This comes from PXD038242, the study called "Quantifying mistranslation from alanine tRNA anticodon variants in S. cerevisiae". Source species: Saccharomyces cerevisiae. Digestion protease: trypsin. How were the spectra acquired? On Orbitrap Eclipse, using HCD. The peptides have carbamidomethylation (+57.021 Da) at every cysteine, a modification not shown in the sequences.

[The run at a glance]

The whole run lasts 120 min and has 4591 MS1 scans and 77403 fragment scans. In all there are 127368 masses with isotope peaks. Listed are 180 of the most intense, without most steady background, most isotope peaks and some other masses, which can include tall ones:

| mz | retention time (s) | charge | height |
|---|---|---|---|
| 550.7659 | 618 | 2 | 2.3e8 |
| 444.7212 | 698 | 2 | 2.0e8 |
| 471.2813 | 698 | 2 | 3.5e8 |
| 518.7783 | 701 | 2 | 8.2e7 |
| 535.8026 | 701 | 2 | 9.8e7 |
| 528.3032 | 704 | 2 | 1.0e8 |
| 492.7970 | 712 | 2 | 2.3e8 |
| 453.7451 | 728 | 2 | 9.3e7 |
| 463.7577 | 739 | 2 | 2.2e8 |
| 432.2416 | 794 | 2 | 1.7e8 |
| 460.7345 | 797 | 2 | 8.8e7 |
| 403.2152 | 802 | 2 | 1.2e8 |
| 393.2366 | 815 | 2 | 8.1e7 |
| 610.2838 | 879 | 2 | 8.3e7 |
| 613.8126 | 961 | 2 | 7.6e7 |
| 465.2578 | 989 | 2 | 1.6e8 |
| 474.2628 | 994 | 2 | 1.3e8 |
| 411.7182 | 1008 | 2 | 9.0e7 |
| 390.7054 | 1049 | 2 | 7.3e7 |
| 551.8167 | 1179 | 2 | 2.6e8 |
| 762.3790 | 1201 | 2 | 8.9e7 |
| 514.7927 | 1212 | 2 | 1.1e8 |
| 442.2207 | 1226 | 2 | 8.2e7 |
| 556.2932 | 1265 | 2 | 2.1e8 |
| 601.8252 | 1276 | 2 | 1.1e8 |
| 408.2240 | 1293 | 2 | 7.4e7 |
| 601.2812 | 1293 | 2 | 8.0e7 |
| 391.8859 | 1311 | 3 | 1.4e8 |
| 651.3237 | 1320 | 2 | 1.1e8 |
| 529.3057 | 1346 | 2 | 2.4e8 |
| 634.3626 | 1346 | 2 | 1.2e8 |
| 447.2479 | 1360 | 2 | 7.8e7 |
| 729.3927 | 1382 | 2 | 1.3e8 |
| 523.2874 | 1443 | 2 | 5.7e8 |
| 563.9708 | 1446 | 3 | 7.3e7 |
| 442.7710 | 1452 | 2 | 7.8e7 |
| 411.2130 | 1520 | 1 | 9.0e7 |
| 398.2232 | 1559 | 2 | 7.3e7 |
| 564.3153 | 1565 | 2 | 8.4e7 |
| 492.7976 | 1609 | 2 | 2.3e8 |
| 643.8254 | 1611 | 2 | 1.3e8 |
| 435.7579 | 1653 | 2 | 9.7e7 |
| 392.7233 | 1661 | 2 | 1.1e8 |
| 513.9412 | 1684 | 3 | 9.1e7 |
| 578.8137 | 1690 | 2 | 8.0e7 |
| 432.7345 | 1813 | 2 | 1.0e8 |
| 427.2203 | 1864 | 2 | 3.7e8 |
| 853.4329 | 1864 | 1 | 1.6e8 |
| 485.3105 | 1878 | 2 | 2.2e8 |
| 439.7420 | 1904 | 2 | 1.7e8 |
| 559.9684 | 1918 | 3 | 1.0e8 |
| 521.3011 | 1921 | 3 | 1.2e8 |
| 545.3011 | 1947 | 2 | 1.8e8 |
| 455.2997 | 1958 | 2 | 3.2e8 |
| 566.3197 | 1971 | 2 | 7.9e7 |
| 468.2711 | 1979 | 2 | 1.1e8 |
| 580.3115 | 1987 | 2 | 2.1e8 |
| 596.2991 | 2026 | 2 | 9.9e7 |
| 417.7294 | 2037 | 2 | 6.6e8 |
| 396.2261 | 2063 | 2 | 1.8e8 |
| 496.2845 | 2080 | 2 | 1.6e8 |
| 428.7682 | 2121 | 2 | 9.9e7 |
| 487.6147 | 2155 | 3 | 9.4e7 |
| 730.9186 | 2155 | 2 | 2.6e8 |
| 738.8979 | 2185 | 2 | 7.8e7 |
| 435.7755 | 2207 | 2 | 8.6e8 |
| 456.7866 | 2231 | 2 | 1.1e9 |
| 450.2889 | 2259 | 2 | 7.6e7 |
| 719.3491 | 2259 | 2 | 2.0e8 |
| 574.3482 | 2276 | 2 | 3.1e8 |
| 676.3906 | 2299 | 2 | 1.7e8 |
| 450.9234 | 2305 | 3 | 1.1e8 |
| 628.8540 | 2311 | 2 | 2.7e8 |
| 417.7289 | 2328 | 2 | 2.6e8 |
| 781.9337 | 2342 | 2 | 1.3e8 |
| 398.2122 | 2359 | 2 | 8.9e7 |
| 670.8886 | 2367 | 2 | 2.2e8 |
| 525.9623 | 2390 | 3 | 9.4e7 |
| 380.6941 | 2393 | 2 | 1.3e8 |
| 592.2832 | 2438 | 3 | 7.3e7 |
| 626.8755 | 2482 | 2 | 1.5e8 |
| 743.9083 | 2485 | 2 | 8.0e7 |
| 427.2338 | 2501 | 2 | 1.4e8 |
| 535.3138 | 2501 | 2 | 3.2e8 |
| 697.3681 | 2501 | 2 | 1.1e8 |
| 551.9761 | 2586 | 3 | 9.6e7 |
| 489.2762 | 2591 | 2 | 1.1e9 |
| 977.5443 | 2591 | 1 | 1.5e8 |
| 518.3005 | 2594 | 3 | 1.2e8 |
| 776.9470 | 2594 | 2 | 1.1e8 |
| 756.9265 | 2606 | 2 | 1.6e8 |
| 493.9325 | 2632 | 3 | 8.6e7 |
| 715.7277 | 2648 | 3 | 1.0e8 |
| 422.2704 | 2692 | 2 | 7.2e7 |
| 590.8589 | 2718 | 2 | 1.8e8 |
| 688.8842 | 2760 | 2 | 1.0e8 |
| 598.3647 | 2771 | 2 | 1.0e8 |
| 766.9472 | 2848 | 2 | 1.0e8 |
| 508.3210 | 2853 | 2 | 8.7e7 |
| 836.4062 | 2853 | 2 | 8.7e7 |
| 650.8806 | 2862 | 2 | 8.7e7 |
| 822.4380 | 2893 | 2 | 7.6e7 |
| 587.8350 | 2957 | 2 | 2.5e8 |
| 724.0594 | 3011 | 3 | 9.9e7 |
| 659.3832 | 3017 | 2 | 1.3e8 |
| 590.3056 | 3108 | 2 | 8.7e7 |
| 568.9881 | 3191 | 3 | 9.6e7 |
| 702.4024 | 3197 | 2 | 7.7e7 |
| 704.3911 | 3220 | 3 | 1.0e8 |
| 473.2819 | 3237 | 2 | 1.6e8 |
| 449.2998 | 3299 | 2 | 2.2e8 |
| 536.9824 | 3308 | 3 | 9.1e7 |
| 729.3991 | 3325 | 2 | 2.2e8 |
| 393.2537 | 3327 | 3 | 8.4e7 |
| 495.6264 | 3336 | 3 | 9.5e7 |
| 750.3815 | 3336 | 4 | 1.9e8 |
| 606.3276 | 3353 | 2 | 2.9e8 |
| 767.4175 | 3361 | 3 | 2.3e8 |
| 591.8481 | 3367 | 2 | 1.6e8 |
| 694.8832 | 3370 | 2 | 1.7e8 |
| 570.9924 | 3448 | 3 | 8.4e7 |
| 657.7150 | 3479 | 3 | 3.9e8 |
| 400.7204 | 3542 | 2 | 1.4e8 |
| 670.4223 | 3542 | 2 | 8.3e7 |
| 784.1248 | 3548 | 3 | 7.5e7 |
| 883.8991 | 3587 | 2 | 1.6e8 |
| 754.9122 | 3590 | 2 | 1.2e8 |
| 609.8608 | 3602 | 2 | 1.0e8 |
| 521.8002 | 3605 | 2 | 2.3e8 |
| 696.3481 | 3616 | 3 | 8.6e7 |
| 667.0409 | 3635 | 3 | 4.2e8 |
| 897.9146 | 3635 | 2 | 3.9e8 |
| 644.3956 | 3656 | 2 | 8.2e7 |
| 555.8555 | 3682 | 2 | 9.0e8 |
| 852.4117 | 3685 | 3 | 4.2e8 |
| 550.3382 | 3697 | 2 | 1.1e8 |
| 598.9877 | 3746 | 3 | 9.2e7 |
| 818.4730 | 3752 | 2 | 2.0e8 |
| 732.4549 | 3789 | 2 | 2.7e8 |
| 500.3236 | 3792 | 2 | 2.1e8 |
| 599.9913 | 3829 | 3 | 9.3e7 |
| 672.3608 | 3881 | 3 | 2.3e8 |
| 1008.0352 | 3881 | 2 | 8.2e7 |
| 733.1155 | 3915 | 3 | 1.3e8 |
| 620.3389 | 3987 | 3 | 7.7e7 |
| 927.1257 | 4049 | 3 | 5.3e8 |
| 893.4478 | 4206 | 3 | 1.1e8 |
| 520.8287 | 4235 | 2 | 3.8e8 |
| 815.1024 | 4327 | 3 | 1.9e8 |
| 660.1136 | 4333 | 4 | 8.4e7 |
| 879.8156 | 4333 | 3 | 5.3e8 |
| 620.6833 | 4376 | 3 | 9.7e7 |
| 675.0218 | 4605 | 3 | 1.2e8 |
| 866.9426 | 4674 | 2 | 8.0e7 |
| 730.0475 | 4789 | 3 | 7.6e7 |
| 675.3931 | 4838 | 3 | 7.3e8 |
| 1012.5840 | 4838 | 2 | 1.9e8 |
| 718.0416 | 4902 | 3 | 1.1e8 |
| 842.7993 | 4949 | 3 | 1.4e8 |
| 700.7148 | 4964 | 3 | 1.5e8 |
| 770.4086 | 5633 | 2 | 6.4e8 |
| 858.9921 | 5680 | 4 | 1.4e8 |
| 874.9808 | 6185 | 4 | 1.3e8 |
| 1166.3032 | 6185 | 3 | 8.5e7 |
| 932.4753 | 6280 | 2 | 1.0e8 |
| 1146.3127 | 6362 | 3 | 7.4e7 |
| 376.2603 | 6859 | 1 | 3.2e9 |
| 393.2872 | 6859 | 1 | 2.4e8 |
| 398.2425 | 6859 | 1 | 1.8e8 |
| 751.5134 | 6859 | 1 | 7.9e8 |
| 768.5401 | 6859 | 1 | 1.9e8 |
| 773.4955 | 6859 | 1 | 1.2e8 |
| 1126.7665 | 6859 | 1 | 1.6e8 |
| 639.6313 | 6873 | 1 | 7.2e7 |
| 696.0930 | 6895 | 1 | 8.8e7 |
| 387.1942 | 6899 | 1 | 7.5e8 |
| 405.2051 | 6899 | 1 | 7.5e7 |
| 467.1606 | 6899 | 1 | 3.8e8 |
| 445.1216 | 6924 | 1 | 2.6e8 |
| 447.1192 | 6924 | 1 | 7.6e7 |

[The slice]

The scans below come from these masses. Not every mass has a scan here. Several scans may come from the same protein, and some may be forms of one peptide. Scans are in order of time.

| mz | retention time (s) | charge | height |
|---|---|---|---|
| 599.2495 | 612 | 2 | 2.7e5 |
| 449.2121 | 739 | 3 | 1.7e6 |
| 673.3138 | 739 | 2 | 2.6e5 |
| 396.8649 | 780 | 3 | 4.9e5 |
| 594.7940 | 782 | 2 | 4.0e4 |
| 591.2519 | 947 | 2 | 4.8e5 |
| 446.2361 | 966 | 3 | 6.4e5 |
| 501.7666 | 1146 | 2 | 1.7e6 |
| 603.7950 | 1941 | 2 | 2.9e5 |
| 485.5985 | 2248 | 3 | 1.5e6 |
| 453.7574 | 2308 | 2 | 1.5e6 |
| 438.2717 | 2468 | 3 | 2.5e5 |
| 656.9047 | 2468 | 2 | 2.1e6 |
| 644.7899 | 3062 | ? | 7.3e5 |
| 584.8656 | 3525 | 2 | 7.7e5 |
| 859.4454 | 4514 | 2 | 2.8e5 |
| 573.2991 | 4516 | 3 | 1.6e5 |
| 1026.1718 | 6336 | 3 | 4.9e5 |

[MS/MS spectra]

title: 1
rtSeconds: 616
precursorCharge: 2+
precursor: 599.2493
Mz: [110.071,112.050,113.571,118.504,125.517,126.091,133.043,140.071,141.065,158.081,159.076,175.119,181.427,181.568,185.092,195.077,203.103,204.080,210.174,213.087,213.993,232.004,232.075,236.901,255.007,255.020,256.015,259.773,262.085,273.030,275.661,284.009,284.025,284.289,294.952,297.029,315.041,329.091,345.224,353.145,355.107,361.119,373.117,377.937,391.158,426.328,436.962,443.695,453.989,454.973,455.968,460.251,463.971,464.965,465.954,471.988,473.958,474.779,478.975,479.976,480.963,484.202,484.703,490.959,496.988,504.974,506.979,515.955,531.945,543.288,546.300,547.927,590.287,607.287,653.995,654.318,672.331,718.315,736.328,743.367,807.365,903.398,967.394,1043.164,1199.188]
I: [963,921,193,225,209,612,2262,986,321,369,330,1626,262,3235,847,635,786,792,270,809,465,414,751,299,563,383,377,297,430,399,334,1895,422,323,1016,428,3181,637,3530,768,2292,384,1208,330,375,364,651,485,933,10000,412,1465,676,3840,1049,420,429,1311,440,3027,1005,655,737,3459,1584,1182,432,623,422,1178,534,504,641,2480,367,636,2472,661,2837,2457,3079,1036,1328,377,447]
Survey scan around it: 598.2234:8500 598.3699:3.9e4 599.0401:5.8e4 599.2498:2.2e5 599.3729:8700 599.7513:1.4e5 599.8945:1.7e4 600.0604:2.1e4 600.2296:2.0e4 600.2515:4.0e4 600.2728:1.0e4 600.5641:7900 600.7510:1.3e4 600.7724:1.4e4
Leading candidate: ETCAEM[+15.9949]DK[+42.0106]R
Probability: 0.99
Matched peaks:
126.091,imm. K(ac)-NH3
133.043,imm. C(cam)
175.119,y1
203.103,a2
213.087,b2-H2O
345.224,y2
361.119,int. CAE
373.117,b3-H2O
460.251,y3
484.202,y7(2+)
484.703,y7(2+) M+1
543.288,y4-CH4SO
607.287,y4
672.331,y5-CH4SO
718.315,y5-H2O
736.328,y5
743.367,y6-CH4SO
807.365,y6
903.398,y7-CH4SO
967.394,y7

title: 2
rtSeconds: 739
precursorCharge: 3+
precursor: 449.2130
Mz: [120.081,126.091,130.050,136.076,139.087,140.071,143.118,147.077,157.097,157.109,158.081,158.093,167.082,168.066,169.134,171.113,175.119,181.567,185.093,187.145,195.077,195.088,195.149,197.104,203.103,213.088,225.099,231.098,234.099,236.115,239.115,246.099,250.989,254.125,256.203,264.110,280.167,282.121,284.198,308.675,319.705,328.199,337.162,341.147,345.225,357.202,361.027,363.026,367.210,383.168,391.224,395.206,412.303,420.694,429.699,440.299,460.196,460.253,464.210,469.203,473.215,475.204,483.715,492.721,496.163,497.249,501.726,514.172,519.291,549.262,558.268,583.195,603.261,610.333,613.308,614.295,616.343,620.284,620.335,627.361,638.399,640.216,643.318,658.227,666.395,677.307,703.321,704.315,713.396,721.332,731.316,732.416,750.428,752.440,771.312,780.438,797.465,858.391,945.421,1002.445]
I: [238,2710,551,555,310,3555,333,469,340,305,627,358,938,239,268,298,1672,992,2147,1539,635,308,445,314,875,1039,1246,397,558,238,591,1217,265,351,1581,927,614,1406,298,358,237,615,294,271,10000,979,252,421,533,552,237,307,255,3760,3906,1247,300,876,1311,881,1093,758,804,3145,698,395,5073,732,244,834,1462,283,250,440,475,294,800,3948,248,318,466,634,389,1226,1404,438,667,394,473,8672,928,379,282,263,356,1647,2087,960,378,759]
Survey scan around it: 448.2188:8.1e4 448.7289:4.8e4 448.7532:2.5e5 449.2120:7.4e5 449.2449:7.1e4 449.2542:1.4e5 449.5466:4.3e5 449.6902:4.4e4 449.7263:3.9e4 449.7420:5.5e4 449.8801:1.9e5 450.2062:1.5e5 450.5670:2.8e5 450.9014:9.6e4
Leading candidate: ETLGSHTCDK[+42.0106]R
Probability: 0.99
Matched peaks:
126.091,imm. K(ac)-NH3
143.118,imm. K(ac)
157.109,y1-H2O
158.093,y1-NH3
171.113,int. LG
175.119,y1
197.104,int. SH-CO
203.103,a2
213.088,b2-H2O
225.099,int. SH
231.098,b2
239.115,int. HT
264.110,int. GSH-H2O
282.121,int. GSH
328.199,y2-NH3
345.225,y2
383.168,int. GSHT
395.206,int. LGSH
420.694,y6-H2O(2+)
429.699,y6(2+)
460.253,y3
464.210,y7-H2O(2+)
473.215,y7(2+)
492.721,y8-H2O(2+)
501.726,y8(2+)
514.172,int. HTCD
549.262,y9-H2O(2+)
558.268,y9(2+)
603.261,y4-NH3
620.284,y4
703.321,y5-H2O
721.332,y5
858.391,y6
945.421,y7
1002.445,y8

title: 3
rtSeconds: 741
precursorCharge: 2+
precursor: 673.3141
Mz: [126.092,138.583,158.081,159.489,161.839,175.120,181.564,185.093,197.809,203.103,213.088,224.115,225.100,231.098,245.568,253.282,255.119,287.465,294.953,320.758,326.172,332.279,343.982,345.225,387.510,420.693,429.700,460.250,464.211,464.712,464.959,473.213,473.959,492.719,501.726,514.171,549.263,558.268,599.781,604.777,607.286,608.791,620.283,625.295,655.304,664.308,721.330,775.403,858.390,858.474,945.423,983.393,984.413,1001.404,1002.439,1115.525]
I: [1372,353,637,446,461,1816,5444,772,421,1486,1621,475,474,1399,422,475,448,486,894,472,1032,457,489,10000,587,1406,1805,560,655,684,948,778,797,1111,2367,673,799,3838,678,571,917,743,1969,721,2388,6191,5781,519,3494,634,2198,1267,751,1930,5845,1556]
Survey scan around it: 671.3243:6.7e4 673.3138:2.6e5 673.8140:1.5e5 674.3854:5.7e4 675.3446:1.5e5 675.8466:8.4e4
Same neutral mass as scan 2, in a different charge state and at about the same time. The peaks in common include scan 2's y5, y6, y6(2+), y7, y7(2+), y8, y8(2+) and y9(2+).
Leading candidate: ETLGSHTCDK[+42.0106]R
Probability: 0.99
Matched peaks:
126.092,imm. K(ac)-NH3
175.120,y1
203.103,a2
213.088,b2-H2O
225.100,int. SH
231.098,b2
326.172,b3-H2O
345.225,y2
420.693,y6-H2O(2+)
429.700,y6(2+)
460.250,y3
464.211,y7-H2O(2+)
464.712,y7-H2O(2+) M+1
473.213,y7(2+)
492.719,y8-H2O(2+)
501.726,y8(2+)
514.171,int. HTCD
549.263,y9-H2O(2+)
558.268,y9(2+)
599.781,y10-H2O(2+)
607.286,b6-H2O
608.791,y10(2+)
620.283,y4
625.295,b6
664.308,p-H2O(2+)
721.330,y5
858.390,y6
945.423,y7
983.393,b9-H2O
1001.404,b9
1002.439,y8
1115.525,y9

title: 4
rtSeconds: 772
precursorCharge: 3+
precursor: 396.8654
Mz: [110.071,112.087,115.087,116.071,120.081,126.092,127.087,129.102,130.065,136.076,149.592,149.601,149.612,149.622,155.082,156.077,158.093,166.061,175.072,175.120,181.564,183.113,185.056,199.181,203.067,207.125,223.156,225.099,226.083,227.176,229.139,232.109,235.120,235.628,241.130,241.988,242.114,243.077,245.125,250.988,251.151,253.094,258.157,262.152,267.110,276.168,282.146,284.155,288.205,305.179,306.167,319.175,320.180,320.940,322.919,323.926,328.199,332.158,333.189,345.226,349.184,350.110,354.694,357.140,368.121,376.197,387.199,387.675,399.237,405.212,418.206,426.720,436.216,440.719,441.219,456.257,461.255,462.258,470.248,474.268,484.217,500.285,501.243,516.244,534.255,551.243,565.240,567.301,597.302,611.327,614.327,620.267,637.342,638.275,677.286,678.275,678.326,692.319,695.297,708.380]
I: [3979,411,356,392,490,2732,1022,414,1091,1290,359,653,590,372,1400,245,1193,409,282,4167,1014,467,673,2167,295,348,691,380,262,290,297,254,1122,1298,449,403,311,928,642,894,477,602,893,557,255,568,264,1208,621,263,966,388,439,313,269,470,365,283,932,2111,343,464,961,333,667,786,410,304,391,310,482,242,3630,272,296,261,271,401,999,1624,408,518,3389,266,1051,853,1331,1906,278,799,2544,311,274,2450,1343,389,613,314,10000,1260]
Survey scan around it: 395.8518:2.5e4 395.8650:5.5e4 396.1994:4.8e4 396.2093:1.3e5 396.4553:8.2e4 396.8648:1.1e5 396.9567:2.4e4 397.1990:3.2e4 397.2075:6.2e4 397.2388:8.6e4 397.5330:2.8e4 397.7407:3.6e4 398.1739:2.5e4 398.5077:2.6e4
Leading candidate: DDHLPHEK[+42.0106]R
Probability: 0.99
Matched peaks:
110.071,imm. H
112.087,imm. R-NH3
126.092,imm. K(ac)-NH3
158.093,y1-NH3
175.120,y1
203.067,a2
306.167,y4(2+)
320.180,y7(3+)
328.199,y2-NH3
345.226,y2
350.110,b3-H2O
354.694,y5(2+)
368.121,b3
456.257,y3-H2O
474.268,y3
611.327,y4
708.380,y5

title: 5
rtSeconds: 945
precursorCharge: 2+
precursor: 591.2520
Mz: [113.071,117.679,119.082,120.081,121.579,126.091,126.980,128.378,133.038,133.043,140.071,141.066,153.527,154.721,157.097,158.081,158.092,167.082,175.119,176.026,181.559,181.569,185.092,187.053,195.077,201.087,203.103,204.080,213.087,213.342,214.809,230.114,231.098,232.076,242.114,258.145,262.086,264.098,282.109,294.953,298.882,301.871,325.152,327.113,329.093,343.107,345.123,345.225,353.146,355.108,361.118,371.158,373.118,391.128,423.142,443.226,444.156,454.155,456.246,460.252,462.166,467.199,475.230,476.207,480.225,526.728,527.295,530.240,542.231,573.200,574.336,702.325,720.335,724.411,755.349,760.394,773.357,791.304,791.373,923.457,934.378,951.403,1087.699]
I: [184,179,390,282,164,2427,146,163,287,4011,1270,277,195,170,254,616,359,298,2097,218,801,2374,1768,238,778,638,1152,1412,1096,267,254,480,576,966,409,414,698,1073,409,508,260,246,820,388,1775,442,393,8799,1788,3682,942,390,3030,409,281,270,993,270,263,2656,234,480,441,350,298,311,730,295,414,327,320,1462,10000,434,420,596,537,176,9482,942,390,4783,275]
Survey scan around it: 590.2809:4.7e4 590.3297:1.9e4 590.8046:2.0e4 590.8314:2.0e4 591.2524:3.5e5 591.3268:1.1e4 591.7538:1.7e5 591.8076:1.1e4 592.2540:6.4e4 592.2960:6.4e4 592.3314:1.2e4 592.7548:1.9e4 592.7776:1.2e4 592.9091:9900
Against scan 1, the neutral mass is about 15.99 Da lighter. Recurring here: scan 1's y1, y2 and y3. Shifted by that mass, divided by the ion's charge: that scan's y5 to 720.335, y6 to 791.373, y7 to 951.403, y7(2+) to 476.207.
Leading candidate: ETCAEMDK[+42.0106]R
Probability: 0.99
Matched peaks:
126.091,imm. K(ac)-NH3
133.043,imm. C(cam)
158.092,y1-NH3
175.119,y1
201.087,int. AE
203.103,a2
204.080,int. CA-CO
213.087,b2-H2O
231.098,b2
232.076,int. CA
262.086,int. TC
343.107,int. CAE-H2O
345.225,y2
361.118,int. CAE
373.118,b3-H2O
391.128,b3
443.226,y3-NH3
444.156,b4-H2O
460.252,y3
462.166,b4
467.199,y7-H2O(2+)
476.207,y7(2+)
526.728,y8(2+)
573.200,b5-H2O
702.325,y5-H2O
720.335,y5
773.357,y6-H2O
791.373,y6
934.378,y7-NH3
951.403,y7

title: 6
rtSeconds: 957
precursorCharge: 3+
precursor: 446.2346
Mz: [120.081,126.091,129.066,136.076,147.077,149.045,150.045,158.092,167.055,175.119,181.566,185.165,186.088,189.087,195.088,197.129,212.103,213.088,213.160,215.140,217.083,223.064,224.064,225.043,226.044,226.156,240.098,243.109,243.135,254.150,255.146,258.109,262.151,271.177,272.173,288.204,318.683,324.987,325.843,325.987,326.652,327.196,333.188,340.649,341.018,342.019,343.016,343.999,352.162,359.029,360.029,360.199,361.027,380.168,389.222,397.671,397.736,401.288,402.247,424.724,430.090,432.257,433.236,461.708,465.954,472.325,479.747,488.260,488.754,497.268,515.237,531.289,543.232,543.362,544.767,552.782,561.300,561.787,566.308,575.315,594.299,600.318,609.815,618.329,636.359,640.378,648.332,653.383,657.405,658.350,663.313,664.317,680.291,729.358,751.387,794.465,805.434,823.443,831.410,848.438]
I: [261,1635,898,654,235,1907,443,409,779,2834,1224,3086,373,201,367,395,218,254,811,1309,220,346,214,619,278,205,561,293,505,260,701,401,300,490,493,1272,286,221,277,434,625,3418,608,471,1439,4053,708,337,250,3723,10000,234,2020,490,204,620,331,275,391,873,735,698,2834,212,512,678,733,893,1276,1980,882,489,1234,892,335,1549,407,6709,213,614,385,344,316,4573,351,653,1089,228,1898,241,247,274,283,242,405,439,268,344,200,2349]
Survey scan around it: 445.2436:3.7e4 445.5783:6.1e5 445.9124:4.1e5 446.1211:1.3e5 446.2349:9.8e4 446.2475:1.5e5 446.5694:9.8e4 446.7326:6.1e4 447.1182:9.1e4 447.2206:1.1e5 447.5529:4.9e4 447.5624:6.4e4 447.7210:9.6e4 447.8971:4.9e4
Leading candidate: HGQGYHNAAILR
Probability: 0.99
Matched peaks:
136.076,imm. Y
158.092,y1-NH3
175.119,y1
195.088,b2
271.177,y2-NH3
288.204,y2
340.649,b6(2+)
380.168,b4
389.222,y7-NH3(2+)
397.671,b7(2+)
397.736,y7(2+)
401.288,y3
472.325,y4
515.237,a5
543.232,b5
543.362,y5
600.318,y11(2+)
640.378,y6-NH3
657.405,y6
680.291,b6
794.465,y7
Probably mixed in: ELSEVASR (2+), giving b2 243.135, y2 262.151, y3 333.188, y4 432.257, y5 561.300, y6 648.332

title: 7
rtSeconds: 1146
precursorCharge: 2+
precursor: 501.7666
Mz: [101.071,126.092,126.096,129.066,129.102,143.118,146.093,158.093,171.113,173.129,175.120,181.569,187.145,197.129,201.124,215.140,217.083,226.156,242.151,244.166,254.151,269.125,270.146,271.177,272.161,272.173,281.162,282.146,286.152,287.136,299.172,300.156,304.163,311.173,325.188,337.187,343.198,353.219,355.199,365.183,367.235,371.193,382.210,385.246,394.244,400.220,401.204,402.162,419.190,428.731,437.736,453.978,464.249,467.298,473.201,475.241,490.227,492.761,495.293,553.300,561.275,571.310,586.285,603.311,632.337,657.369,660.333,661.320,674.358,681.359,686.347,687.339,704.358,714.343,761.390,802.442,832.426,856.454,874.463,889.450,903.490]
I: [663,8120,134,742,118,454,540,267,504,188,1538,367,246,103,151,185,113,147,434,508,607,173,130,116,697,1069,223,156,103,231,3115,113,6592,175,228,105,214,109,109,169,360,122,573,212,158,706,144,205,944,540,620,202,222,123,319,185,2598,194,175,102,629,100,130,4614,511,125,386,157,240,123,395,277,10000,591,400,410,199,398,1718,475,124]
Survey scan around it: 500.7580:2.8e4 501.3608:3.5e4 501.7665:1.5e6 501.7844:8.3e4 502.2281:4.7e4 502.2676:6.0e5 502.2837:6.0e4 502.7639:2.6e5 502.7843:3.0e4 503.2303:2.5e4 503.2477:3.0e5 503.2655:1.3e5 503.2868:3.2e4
Leading candidate: GAK[+42.0106]TLADER
Probability: 0.99
Matched peaks:
101.071,a2
126.092,imm. K(ac)-NH3
129.066,b2
143.118,imm. K(ac)
158.093,y1-NH3
175.120,y1
187.145,int. TL-CO
197.129,int. TL-H2O
215.140,int. TL
242.151,int. AK[+42.0106]
244.166,int. K[+42.0106]T-CO
254.151,int. K[+42.0106]T-H2O
271.177,a3
272.161,int. K[+42.0106]T
281.162,b3-H2O
282.146,b3-NH3
286.152,y2-H2O
287.136,y2-NH3
299.172,b3
300.156,int. LAD
304.163,y2
325.188,int. AK[+42.0106]T-H2O
343.198,int. AK[+42.0106]T
367.235,int. K[+42.0106]TL-H2O
382.210,b4-H2O
385.246,int. K[+42.0106]TL
400.220,b4
401.204,int. TLAD
402.162,y3-NH3
419.190,y3
428.731,y7-H2O(2+)
437.736,y7(2+)
464.249,y8-H2O(2+)
473.201,y4-NH3
490.227,y4
492.761,p-H2O(2+)
495.293,b5-H2O
586.285,y5-NH3
603.311,y5
681.359,b7-H2O
686.347,y6-H2O
687.339,y6-NH3
704.358,y6
856.454,y7-H2O
874.463,y7

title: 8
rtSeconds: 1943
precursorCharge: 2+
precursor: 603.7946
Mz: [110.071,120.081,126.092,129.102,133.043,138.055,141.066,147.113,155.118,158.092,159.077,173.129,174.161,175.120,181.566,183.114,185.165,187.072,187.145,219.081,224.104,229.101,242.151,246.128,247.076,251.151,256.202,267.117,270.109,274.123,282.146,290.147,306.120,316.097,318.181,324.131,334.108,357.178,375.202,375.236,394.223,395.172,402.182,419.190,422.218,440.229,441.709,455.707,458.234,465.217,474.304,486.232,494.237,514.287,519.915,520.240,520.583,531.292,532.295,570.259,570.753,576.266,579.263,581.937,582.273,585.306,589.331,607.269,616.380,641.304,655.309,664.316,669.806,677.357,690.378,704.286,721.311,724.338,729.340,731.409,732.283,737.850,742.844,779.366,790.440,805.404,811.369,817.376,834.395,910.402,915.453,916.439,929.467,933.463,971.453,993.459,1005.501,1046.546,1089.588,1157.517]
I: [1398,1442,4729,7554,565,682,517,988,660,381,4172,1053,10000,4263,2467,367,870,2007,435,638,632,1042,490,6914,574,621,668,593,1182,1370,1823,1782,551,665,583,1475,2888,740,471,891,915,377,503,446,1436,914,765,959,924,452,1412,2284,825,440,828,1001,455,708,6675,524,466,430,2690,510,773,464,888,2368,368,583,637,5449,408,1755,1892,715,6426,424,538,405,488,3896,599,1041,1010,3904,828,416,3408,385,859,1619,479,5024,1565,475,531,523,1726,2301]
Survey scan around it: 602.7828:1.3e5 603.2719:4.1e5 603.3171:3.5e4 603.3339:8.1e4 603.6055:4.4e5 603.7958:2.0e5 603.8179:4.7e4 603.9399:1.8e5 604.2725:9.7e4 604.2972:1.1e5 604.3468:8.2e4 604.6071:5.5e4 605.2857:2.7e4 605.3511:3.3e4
Leading candidate: CLQDTDVSIR
Probability: 0.99
Matched peaks:
133.043,a1
158.092,y1-NH3
175.120,y1
246.128,a2
274.123,b2
357.178,int. LQD
375.236,y3
402.182,b3
458.234,y8-H2O(2+)
474.304,y4
589.331,y5
690.378,y6
805.404,y7
915.453,y8-H2O
916.439,y8-NH3
933.463,y8
1046.546,y9

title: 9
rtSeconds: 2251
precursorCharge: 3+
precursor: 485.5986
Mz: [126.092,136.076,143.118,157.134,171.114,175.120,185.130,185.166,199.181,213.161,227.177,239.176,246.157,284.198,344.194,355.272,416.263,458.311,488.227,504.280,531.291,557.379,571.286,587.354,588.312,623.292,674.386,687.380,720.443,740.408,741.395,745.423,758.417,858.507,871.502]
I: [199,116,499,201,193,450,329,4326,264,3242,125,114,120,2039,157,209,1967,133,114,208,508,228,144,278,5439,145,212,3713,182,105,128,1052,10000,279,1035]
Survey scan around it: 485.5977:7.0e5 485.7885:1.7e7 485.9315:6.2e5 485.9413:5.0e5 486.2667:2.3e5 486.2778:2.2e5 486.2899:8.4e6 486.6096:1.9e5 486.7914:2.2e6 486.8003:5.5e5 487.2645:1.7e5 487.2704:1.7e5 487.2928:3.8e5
Leading candidate: FHDAK[+42.0106]NIEK[+42.0106]LR
Probability: 0.30
Other possibilities: none of these (0.70)
Matched peaks:
126.092,imm. K(ac)-NH3
143.118,imm. K(ac)
175.120,y1
458.311,y3
587.354,y4
623.292,b5-H2O

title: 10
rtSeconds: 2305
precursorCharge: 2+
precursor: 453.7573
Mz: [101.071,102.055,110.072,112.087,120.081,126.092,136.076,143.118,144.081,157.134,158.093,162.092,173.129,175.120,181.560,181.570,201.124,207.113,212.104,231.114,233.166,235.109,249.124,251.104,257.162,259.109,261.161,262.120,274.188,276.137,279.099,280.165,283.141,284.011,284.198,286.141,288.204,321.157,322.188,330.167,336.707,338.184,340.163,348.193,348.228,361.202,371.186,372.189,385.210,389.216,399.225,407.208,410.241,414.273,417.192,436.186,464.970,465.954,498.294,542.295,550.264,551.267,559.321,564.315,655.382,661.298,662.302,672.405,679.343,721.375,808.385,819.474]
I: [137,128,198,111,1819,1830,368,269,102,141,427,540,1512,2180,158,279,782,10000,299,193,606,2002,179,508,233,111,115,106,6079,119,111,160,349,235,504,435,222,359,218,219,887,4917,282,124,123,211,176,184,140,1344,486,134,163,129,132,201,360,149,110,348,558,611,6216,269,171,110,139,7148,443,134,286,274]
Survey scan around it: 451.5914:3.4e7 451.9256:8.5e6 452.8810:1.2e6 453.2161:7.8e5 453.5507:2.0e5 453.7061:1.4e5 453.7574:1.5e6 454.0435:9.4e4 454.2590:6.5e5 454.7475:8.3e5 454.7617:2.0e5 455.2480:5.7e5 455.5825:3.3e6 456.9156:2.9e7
Leading candidate: SFIK[+42.0106]DVR
Probability: 0.99
Matched peaks:
112.087,imm. R-NH3
120.081,imm. F
126.092,imm. K(ac)-NH3
143.118,imm. K(ac)
158.093,y1-NH3
175.120,y1
207.113,a2
233.166,int. FI-CO
235.109,b2
257.162,y2-NH3
261.161,int. FI
274.188,y2
280.165,y4(2+)
284.198,int. IK[+42.0106]
286.141,int. K[+42.0106]D
336.707,y5(2+)
348.193,b3
372.189,y3-NH3
385.210,int. K[+42.0106]DV
389.216,y3
399.225,int. IK[+42.0106]D
410.241,y6(2+)
498.294,int. IK[+42.0106]DV
542.295,y4-NH3
559.321,y4
655.382,y5-NH3
672.405,y5
819.474,y6

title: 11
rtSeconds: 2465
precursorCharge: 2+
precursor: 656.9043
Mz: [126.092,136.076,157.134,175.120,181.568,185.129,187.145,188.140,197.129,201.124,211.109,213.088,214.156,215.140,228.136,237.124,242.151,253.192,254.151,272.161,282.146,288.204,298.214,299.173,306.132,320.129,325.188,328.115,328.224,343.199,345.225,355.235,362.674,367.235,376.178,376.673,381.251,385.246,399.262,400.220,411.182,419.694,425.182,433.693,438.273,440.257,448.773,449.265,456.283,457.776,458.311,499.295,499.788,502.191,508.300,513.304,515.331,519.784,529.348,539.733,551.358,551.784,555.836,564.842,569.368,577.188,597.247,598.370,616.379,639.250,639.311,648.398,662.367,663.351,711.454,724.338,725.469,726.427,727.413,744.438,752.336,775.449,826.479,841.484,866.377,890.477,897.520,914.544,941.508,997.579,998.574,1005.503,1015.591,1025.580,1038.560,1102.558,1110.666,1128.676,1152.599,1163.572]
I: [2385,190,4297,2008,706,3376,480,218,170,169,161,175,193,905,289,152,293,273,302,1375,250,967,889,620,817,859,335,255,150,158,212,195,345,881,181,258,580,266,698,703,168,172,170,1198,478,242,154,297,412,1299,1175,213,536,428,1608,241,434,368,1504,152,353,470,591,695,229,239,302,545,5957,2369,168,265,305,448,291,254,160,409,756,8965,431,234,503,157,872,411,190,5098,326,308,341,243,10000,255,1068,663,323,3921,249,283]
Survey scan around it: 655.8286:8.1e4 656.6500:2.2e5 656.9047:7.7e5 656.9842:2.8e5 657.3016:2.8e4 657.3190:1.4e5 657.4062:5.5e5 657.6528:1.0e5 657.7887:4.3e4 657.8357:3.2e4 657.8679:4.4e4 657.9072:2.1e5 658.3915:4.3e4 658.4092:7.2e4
Leading candidate: AIITK[+42.0106]QSAK[+42.0106]IR
Probability: 0.90
Matched peaks:
126.092,imm. K(ac)-NH3
157.134,a2
175.120,y1
185.129,b2
187.145,int. IT-CO
197.129,int. IT-H2O
214.156,int. AK[+42.0106]-CO
215.140,int. IT
242.151,int. AK[+42.0106]
254.151,int. TK[+42.0106]-H2O
272.161,int. TK[+42.0106]
288.204,y2
298.214,b3
299.173,int. K[+42.0106]Q
328.224,int. IIT
355.235,int. AK[+42.0106]I
367.235,int. ITK[+42.0106]-H2O
381.251,b4-H2O
385.246,int. ITK[+42.0106]
399.262,b4
400.220,int. TK[+42.0106]Q
448.773,y7-H2O(2+)
449.265,y7-NH3(2+)
457.776,y7(2+)
458.311,y3
499.295,y8-H2O(2+)
499.788,y8-NH3(2+)
508.300,y8(2+)
513.304,b9(2+)
529.348,y4
551.358,b5-H2O
555.836,y9-H2O(2+)
564.842,y9(2+)
569.368,b5
598.370,y5-H2O
616.379,y5
726.427,y6-H2O
727.413,y6-NH3
744.438,y6
897.520,y7-NH3
914.544,y7
997.579,y8-H2O
998.574,y8-NH3
1015.591,y8
1110.666,y9-H2O
1128.676,y9

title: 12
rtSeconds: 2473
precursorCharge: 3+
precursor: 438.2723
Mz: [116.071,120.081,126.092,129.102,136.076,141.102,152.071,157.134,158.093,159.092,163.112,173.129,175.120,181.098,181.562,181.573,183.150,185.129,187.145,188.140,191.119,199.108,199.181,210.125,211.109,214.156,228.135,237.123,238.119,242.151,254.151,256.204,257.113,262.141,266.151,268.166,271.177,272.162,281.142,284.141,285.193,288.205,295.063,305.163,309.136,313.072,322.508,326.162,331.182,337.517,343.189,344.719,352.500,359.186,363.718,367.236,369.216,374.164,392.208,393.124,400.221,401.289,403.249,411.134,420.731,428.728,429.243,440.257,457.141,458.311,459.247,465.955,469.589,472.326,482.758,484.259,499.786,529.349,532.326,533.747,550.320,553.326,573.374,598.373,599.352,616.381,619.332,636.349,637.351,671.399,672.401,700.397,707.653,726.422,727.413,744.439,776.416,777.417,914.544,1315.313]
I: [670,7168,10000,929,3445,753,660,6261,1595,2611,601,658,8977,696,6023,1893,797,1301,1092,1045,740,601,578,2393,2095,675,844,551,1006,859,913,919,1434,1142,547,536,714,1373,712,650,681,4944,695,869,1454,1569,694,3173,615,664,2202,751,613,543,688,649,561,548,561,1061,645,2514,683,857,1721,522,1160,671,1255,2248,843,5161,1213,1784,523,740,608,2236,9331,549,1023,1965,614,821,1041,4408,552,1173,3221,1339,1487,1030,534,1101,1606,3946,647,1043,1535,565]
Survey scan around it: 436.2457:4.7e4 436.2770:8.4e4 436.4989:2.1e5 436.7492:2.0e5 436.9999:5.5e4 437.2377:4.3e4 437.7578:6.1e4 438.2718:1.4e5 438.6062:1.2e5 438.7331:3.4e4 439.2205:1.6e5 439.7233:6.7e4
Same neutral mass as scan 11, at another charge and at about the same time. Recurring here: that scan's b2, y1, y2, y3, y4, y5, y6 and y7.
Leading candidate: AIITK[+42.0106]QSAK[+42.0106]IR
Probability: 0.90
Matched peaks:
126.092,imm. K(ac)-NH3
157.134,a2
158.093,y1-NH3
175.120,y1
185.129,b2
271.177,y2-NH3
288.205,y2
363.718,y6-H2O(2+)
400.221,int. TK[+42.0106]Q
458.311,y3
499.786,y8-NH3(2+)
529.349,y4
598.373,y5-H2O
599.352,y5-NH3
616.381,y5
726.422,y6-H2O
727.413,y6-NH3
744.439,y6
914.544,y7

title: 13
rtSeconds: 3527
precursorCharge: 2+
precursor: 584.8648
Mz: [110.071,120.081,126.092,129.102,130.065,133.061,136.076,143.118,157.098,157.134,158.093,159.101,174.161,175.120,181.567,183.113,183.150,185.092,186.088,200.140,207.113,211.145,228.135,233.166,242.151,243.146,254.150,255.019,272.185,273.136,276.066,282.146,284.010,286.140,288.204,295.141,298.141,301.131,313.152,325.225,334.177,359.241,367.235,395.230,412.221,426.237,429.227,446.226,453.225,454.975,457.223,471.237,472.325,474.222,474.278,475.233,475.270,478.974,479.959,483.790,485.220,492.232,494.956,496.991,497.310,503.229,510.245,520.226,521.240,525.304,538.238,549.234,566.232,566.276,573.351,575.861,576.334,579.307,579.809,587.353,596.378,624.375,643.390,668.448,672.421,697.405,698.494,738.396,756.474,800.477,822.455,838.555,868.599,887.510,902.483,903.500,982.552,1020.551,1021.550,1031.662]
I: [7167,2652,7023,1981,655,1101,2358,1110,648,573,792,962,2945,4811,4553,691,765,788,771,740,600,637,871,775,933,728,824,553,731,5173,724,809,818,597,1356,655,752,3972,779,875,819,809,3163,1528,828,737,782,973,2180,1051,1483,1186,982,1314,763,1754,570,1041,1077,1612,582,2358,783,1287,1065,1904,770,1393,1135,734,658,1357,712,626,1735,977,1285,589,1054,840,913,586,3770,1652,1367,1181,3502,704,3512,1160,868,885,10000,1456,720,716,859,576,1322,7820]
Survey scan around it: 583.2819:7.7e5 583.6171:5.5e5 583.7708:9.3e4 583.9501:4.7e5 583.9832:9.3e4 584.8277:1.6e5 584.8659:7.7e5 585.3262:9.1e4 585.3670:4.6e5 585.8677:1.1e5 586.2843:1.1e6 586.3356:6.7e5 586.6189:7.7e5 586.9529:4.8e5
Leading candidate: HYK[+42.0106]LLILAR
Probability: 0.99
Matched peaks:
110.071,imm. H
126.092,imm. K(ac)-NH3
136.076,imm. Y
143.118,imm. K(ac)
158.093,y1-NH3
175.120,y1
273.136,a2
301.131,b2
359.241,y3
453.225,b3-H2O
471.237,b3
472.325,y4
575.861,p-H2O(2+)
697.405,b5
698.494,y6
868.599,y7
1031.662,y8

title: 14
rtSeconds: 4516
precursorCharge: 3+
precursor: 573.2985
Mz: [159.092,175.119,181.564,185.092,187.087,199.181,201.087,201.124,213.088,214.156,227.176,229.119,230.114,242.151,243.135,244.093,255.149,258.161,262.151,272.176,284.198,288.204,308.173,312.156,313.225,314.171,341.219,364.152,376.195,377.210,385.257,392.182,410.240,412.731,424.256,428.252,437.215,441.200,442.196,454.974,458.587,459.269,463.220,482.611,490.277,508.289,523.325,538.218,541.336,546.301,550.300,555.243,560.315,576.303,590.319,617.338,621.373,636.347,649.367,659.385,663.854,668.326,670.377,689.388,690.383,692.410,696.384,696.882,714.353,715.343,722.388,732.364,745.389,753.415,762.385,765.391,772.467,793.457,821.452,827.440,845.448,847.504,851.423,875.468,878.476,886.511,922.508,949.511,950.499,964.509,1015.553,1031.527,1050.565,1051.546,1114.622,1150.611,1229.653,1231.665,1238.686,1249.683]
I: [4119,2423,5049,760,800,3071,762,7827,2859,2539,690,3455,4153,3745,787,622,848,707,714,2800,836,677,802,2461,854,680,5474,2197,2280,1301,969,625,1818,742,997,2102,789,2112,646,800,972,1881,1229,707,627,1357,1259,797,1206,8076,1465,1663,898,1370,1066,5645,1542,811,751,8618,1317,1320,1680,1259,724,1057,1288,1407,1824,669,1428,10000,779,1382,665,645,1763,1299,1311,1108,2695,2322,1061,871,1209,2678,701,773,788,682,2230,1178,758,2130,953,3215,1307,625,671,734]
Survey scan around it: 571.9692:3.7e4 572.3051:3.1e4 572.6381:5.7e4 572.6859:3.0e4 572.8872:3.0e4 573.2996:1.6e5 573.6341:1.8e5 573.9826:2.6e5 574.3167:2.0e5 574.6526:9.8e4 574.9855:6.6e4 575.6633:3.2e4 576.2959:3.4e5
Leading candidate: DLYPDVENIIK[+42.0106]NSR
Probability: 0.99
Matched peaks:
175.119,y1
201.124,a2
229.119,b2
262.151,y2
312.156,int. PDV
341.219,int. NII
376.195,y3
392.182,b3
441.200,int. PDVE
546.301,y4
555.243,int. PDVEN
659.385,y5
663.854,y11(2+)
668.326,int. PDVENI
745.389,y12(2+)
772.467,y6
886.511,y7
1015.553,y8
1114.622,y9
1229.653,y10

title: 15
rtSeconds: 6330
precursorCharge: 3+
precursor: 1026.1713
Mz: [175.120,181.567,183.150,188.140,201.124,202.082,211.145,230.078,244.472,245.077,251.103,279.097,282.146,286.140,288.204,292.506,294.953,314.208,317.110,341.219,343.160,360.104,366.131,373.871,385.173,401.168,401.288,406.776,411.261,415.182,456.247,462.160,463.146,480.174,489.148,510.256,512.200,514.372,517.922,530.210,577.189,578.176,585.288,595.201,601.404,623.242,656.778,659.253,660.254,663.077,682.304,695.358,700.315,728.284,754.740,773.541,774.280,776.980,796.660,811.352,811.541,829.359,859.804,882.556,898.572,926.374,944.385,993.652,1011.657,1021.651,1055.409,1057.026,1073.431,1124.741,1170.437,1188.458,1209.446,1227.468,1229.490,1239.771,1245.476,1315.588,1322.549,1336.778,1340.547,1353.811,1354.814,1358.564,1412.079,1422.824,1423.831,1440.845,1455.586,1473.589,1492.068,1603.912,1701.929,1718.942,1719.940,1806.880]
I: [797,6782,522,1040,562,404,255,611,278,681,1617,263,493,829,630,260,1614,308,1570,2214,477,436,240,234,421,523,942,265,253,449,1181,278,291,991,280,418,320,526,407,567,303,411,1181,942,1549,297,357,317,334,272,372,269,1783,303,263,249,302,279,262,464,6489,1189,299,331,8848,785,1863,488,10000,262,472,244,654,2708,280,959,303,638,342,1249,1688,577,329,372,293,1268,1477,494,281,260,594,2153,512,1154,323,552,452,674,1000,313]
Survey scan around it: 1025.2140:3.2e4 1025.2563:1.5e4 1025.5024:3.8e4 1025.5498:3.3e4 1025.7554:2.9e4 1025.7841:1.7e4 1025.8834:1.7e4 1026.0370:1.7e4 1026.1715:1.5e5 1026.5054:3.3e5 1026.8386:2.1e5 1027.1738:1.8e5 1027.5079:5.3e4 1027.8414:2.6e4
Leading candidate: K[+42.0106]K[+42.0106]DEDEDEDGIDYSNDILSPLSLLLR
Probability: 0.75
Other possibilities: [+42.0106]-KK[+42.0106]DEDEDEDGIDYSNDILSPLSLLLR (0.15)
Matched peaks (first sequence):
175.120,y1
183.150,int. PL-CO
201.124,int. LS
202.082,int. SN
211.145,int. PL
230.078,int. ND
245.077,int. DE
251.103,int. YS
279.097,int. DY
286.140,int. K[+42.0106]D
288.204,y2
314.208,int. ILS
317.110,int. SND
341.219,b2
343.160,int. NDI
360.104,int. DED
366.131,int. DYS
401.168,int. DGID
401.288,y3
411.261,int. ILSP
415.182,b6(2+)
456.247,b3
480.174,int. DYSN
489.148,int. DEDE
514.372,y4
530.210,int. K[+42.0106]DED
585.288,b4
601.404,y5
623.242,b10(2+)
682.304,b5-H2O
700.315,b5
811.352,b6-H2O
811.541,y7
829.359,b6
898.572,y8
926.374,b7-H2O
944.385,b7
993.652,y9-H2O
1011.657,y9
1055.409,b8-H2O
1073.431,b8
1124.741,y10
1170.437,b9-H2O
1188.458,b9
1227.468,b10-H2O
1239.771,y11
1245.476,b10
1336.778,y12-NH3
1340.547,b11-H2O
1353.811,y12
1354.814,y12 M+1
1358.564,b11
1422.824,y13-H2O
1440.845,y13
1455.586,b12-H2O
1473.589,b12
1603.912,y14
1718.942,y15
1719.940,y15 M+1

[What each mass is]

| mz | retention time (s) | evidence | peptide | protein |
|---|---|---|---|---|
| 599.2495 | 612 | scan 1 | ETCAEM[+15.9949]DK[+42.0106]R | PMU1 |
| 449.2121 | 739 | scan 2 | ETLGSHTCDK[+42.0106]R | PMU1 |
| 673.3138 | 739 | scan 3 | ETLGSHTCDK[+42.0106]R | PMU1 |
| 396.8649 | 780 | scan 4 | DDHLPHEK[+42.0106]R | APL4 |
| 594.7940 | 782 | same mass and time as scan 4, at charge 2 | DDHLPHEK[+42.0106]R | APL4 |
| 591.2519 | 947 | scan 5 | ETCAEMDK[+42.0106]R | PMU1 |
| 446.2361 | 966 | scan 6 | HGQGYHNAAILR | PMU1 |
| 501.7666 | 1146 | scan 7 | GAK[+42.0106]TLADER | APL4 |
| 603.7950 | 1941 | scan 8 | CLQDTDVSIR | APL4 |
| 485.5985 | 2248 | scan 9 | FHDAK[+42.0106]NIEK[+42.0106]LR (only a guess) | APL4, if the peptide is right |
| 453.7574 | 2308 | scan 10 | SFIK[+42.0106]DVR | APL4 |
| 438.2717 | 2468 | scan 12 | AIITK[+42.0106]QSAK[+42.0106]IR | APL4 |
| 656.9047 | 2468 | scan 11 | AIITK[+42.0106]QSAK[+42.0106]IR | APL4 |
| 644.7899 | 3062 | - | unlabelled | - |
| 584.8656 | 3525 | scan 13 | HYK[+42.0106]LLILAR | PMU1 |
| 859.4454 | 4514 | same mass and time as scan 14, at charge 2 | DLYPDVENIIK[+42.0106]NSR | APL4 |
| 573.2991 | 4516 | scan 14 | DLYPDVENIIK[+42.0106]NSR | APL4 |
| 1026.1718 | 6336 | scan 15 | K[+42.0106]K[+42.0106]DEDEDEDGIDYSNDILSPLSLLLR (site uncertain) | APL4 |

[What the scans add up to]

- Scans 1, 2, 3, 5, 6 and 13: 4 peptides of Probable phosphoglycerate mutase PMU1 (PMU1, P36069). These scans cover residues 52-72, 170-180 and 222-230 of its 295 residues.
- Scans 4, 7, 8, 10, 11, 12, 14 and 15: 7 peptides of AP-1 complex subunit gamma-1 (APL4, Q12028). These scans cover residues 7-33, 38-46, 137-150, 214-239 and 383-392 of its 832 residues. Scan 9 may belong here too.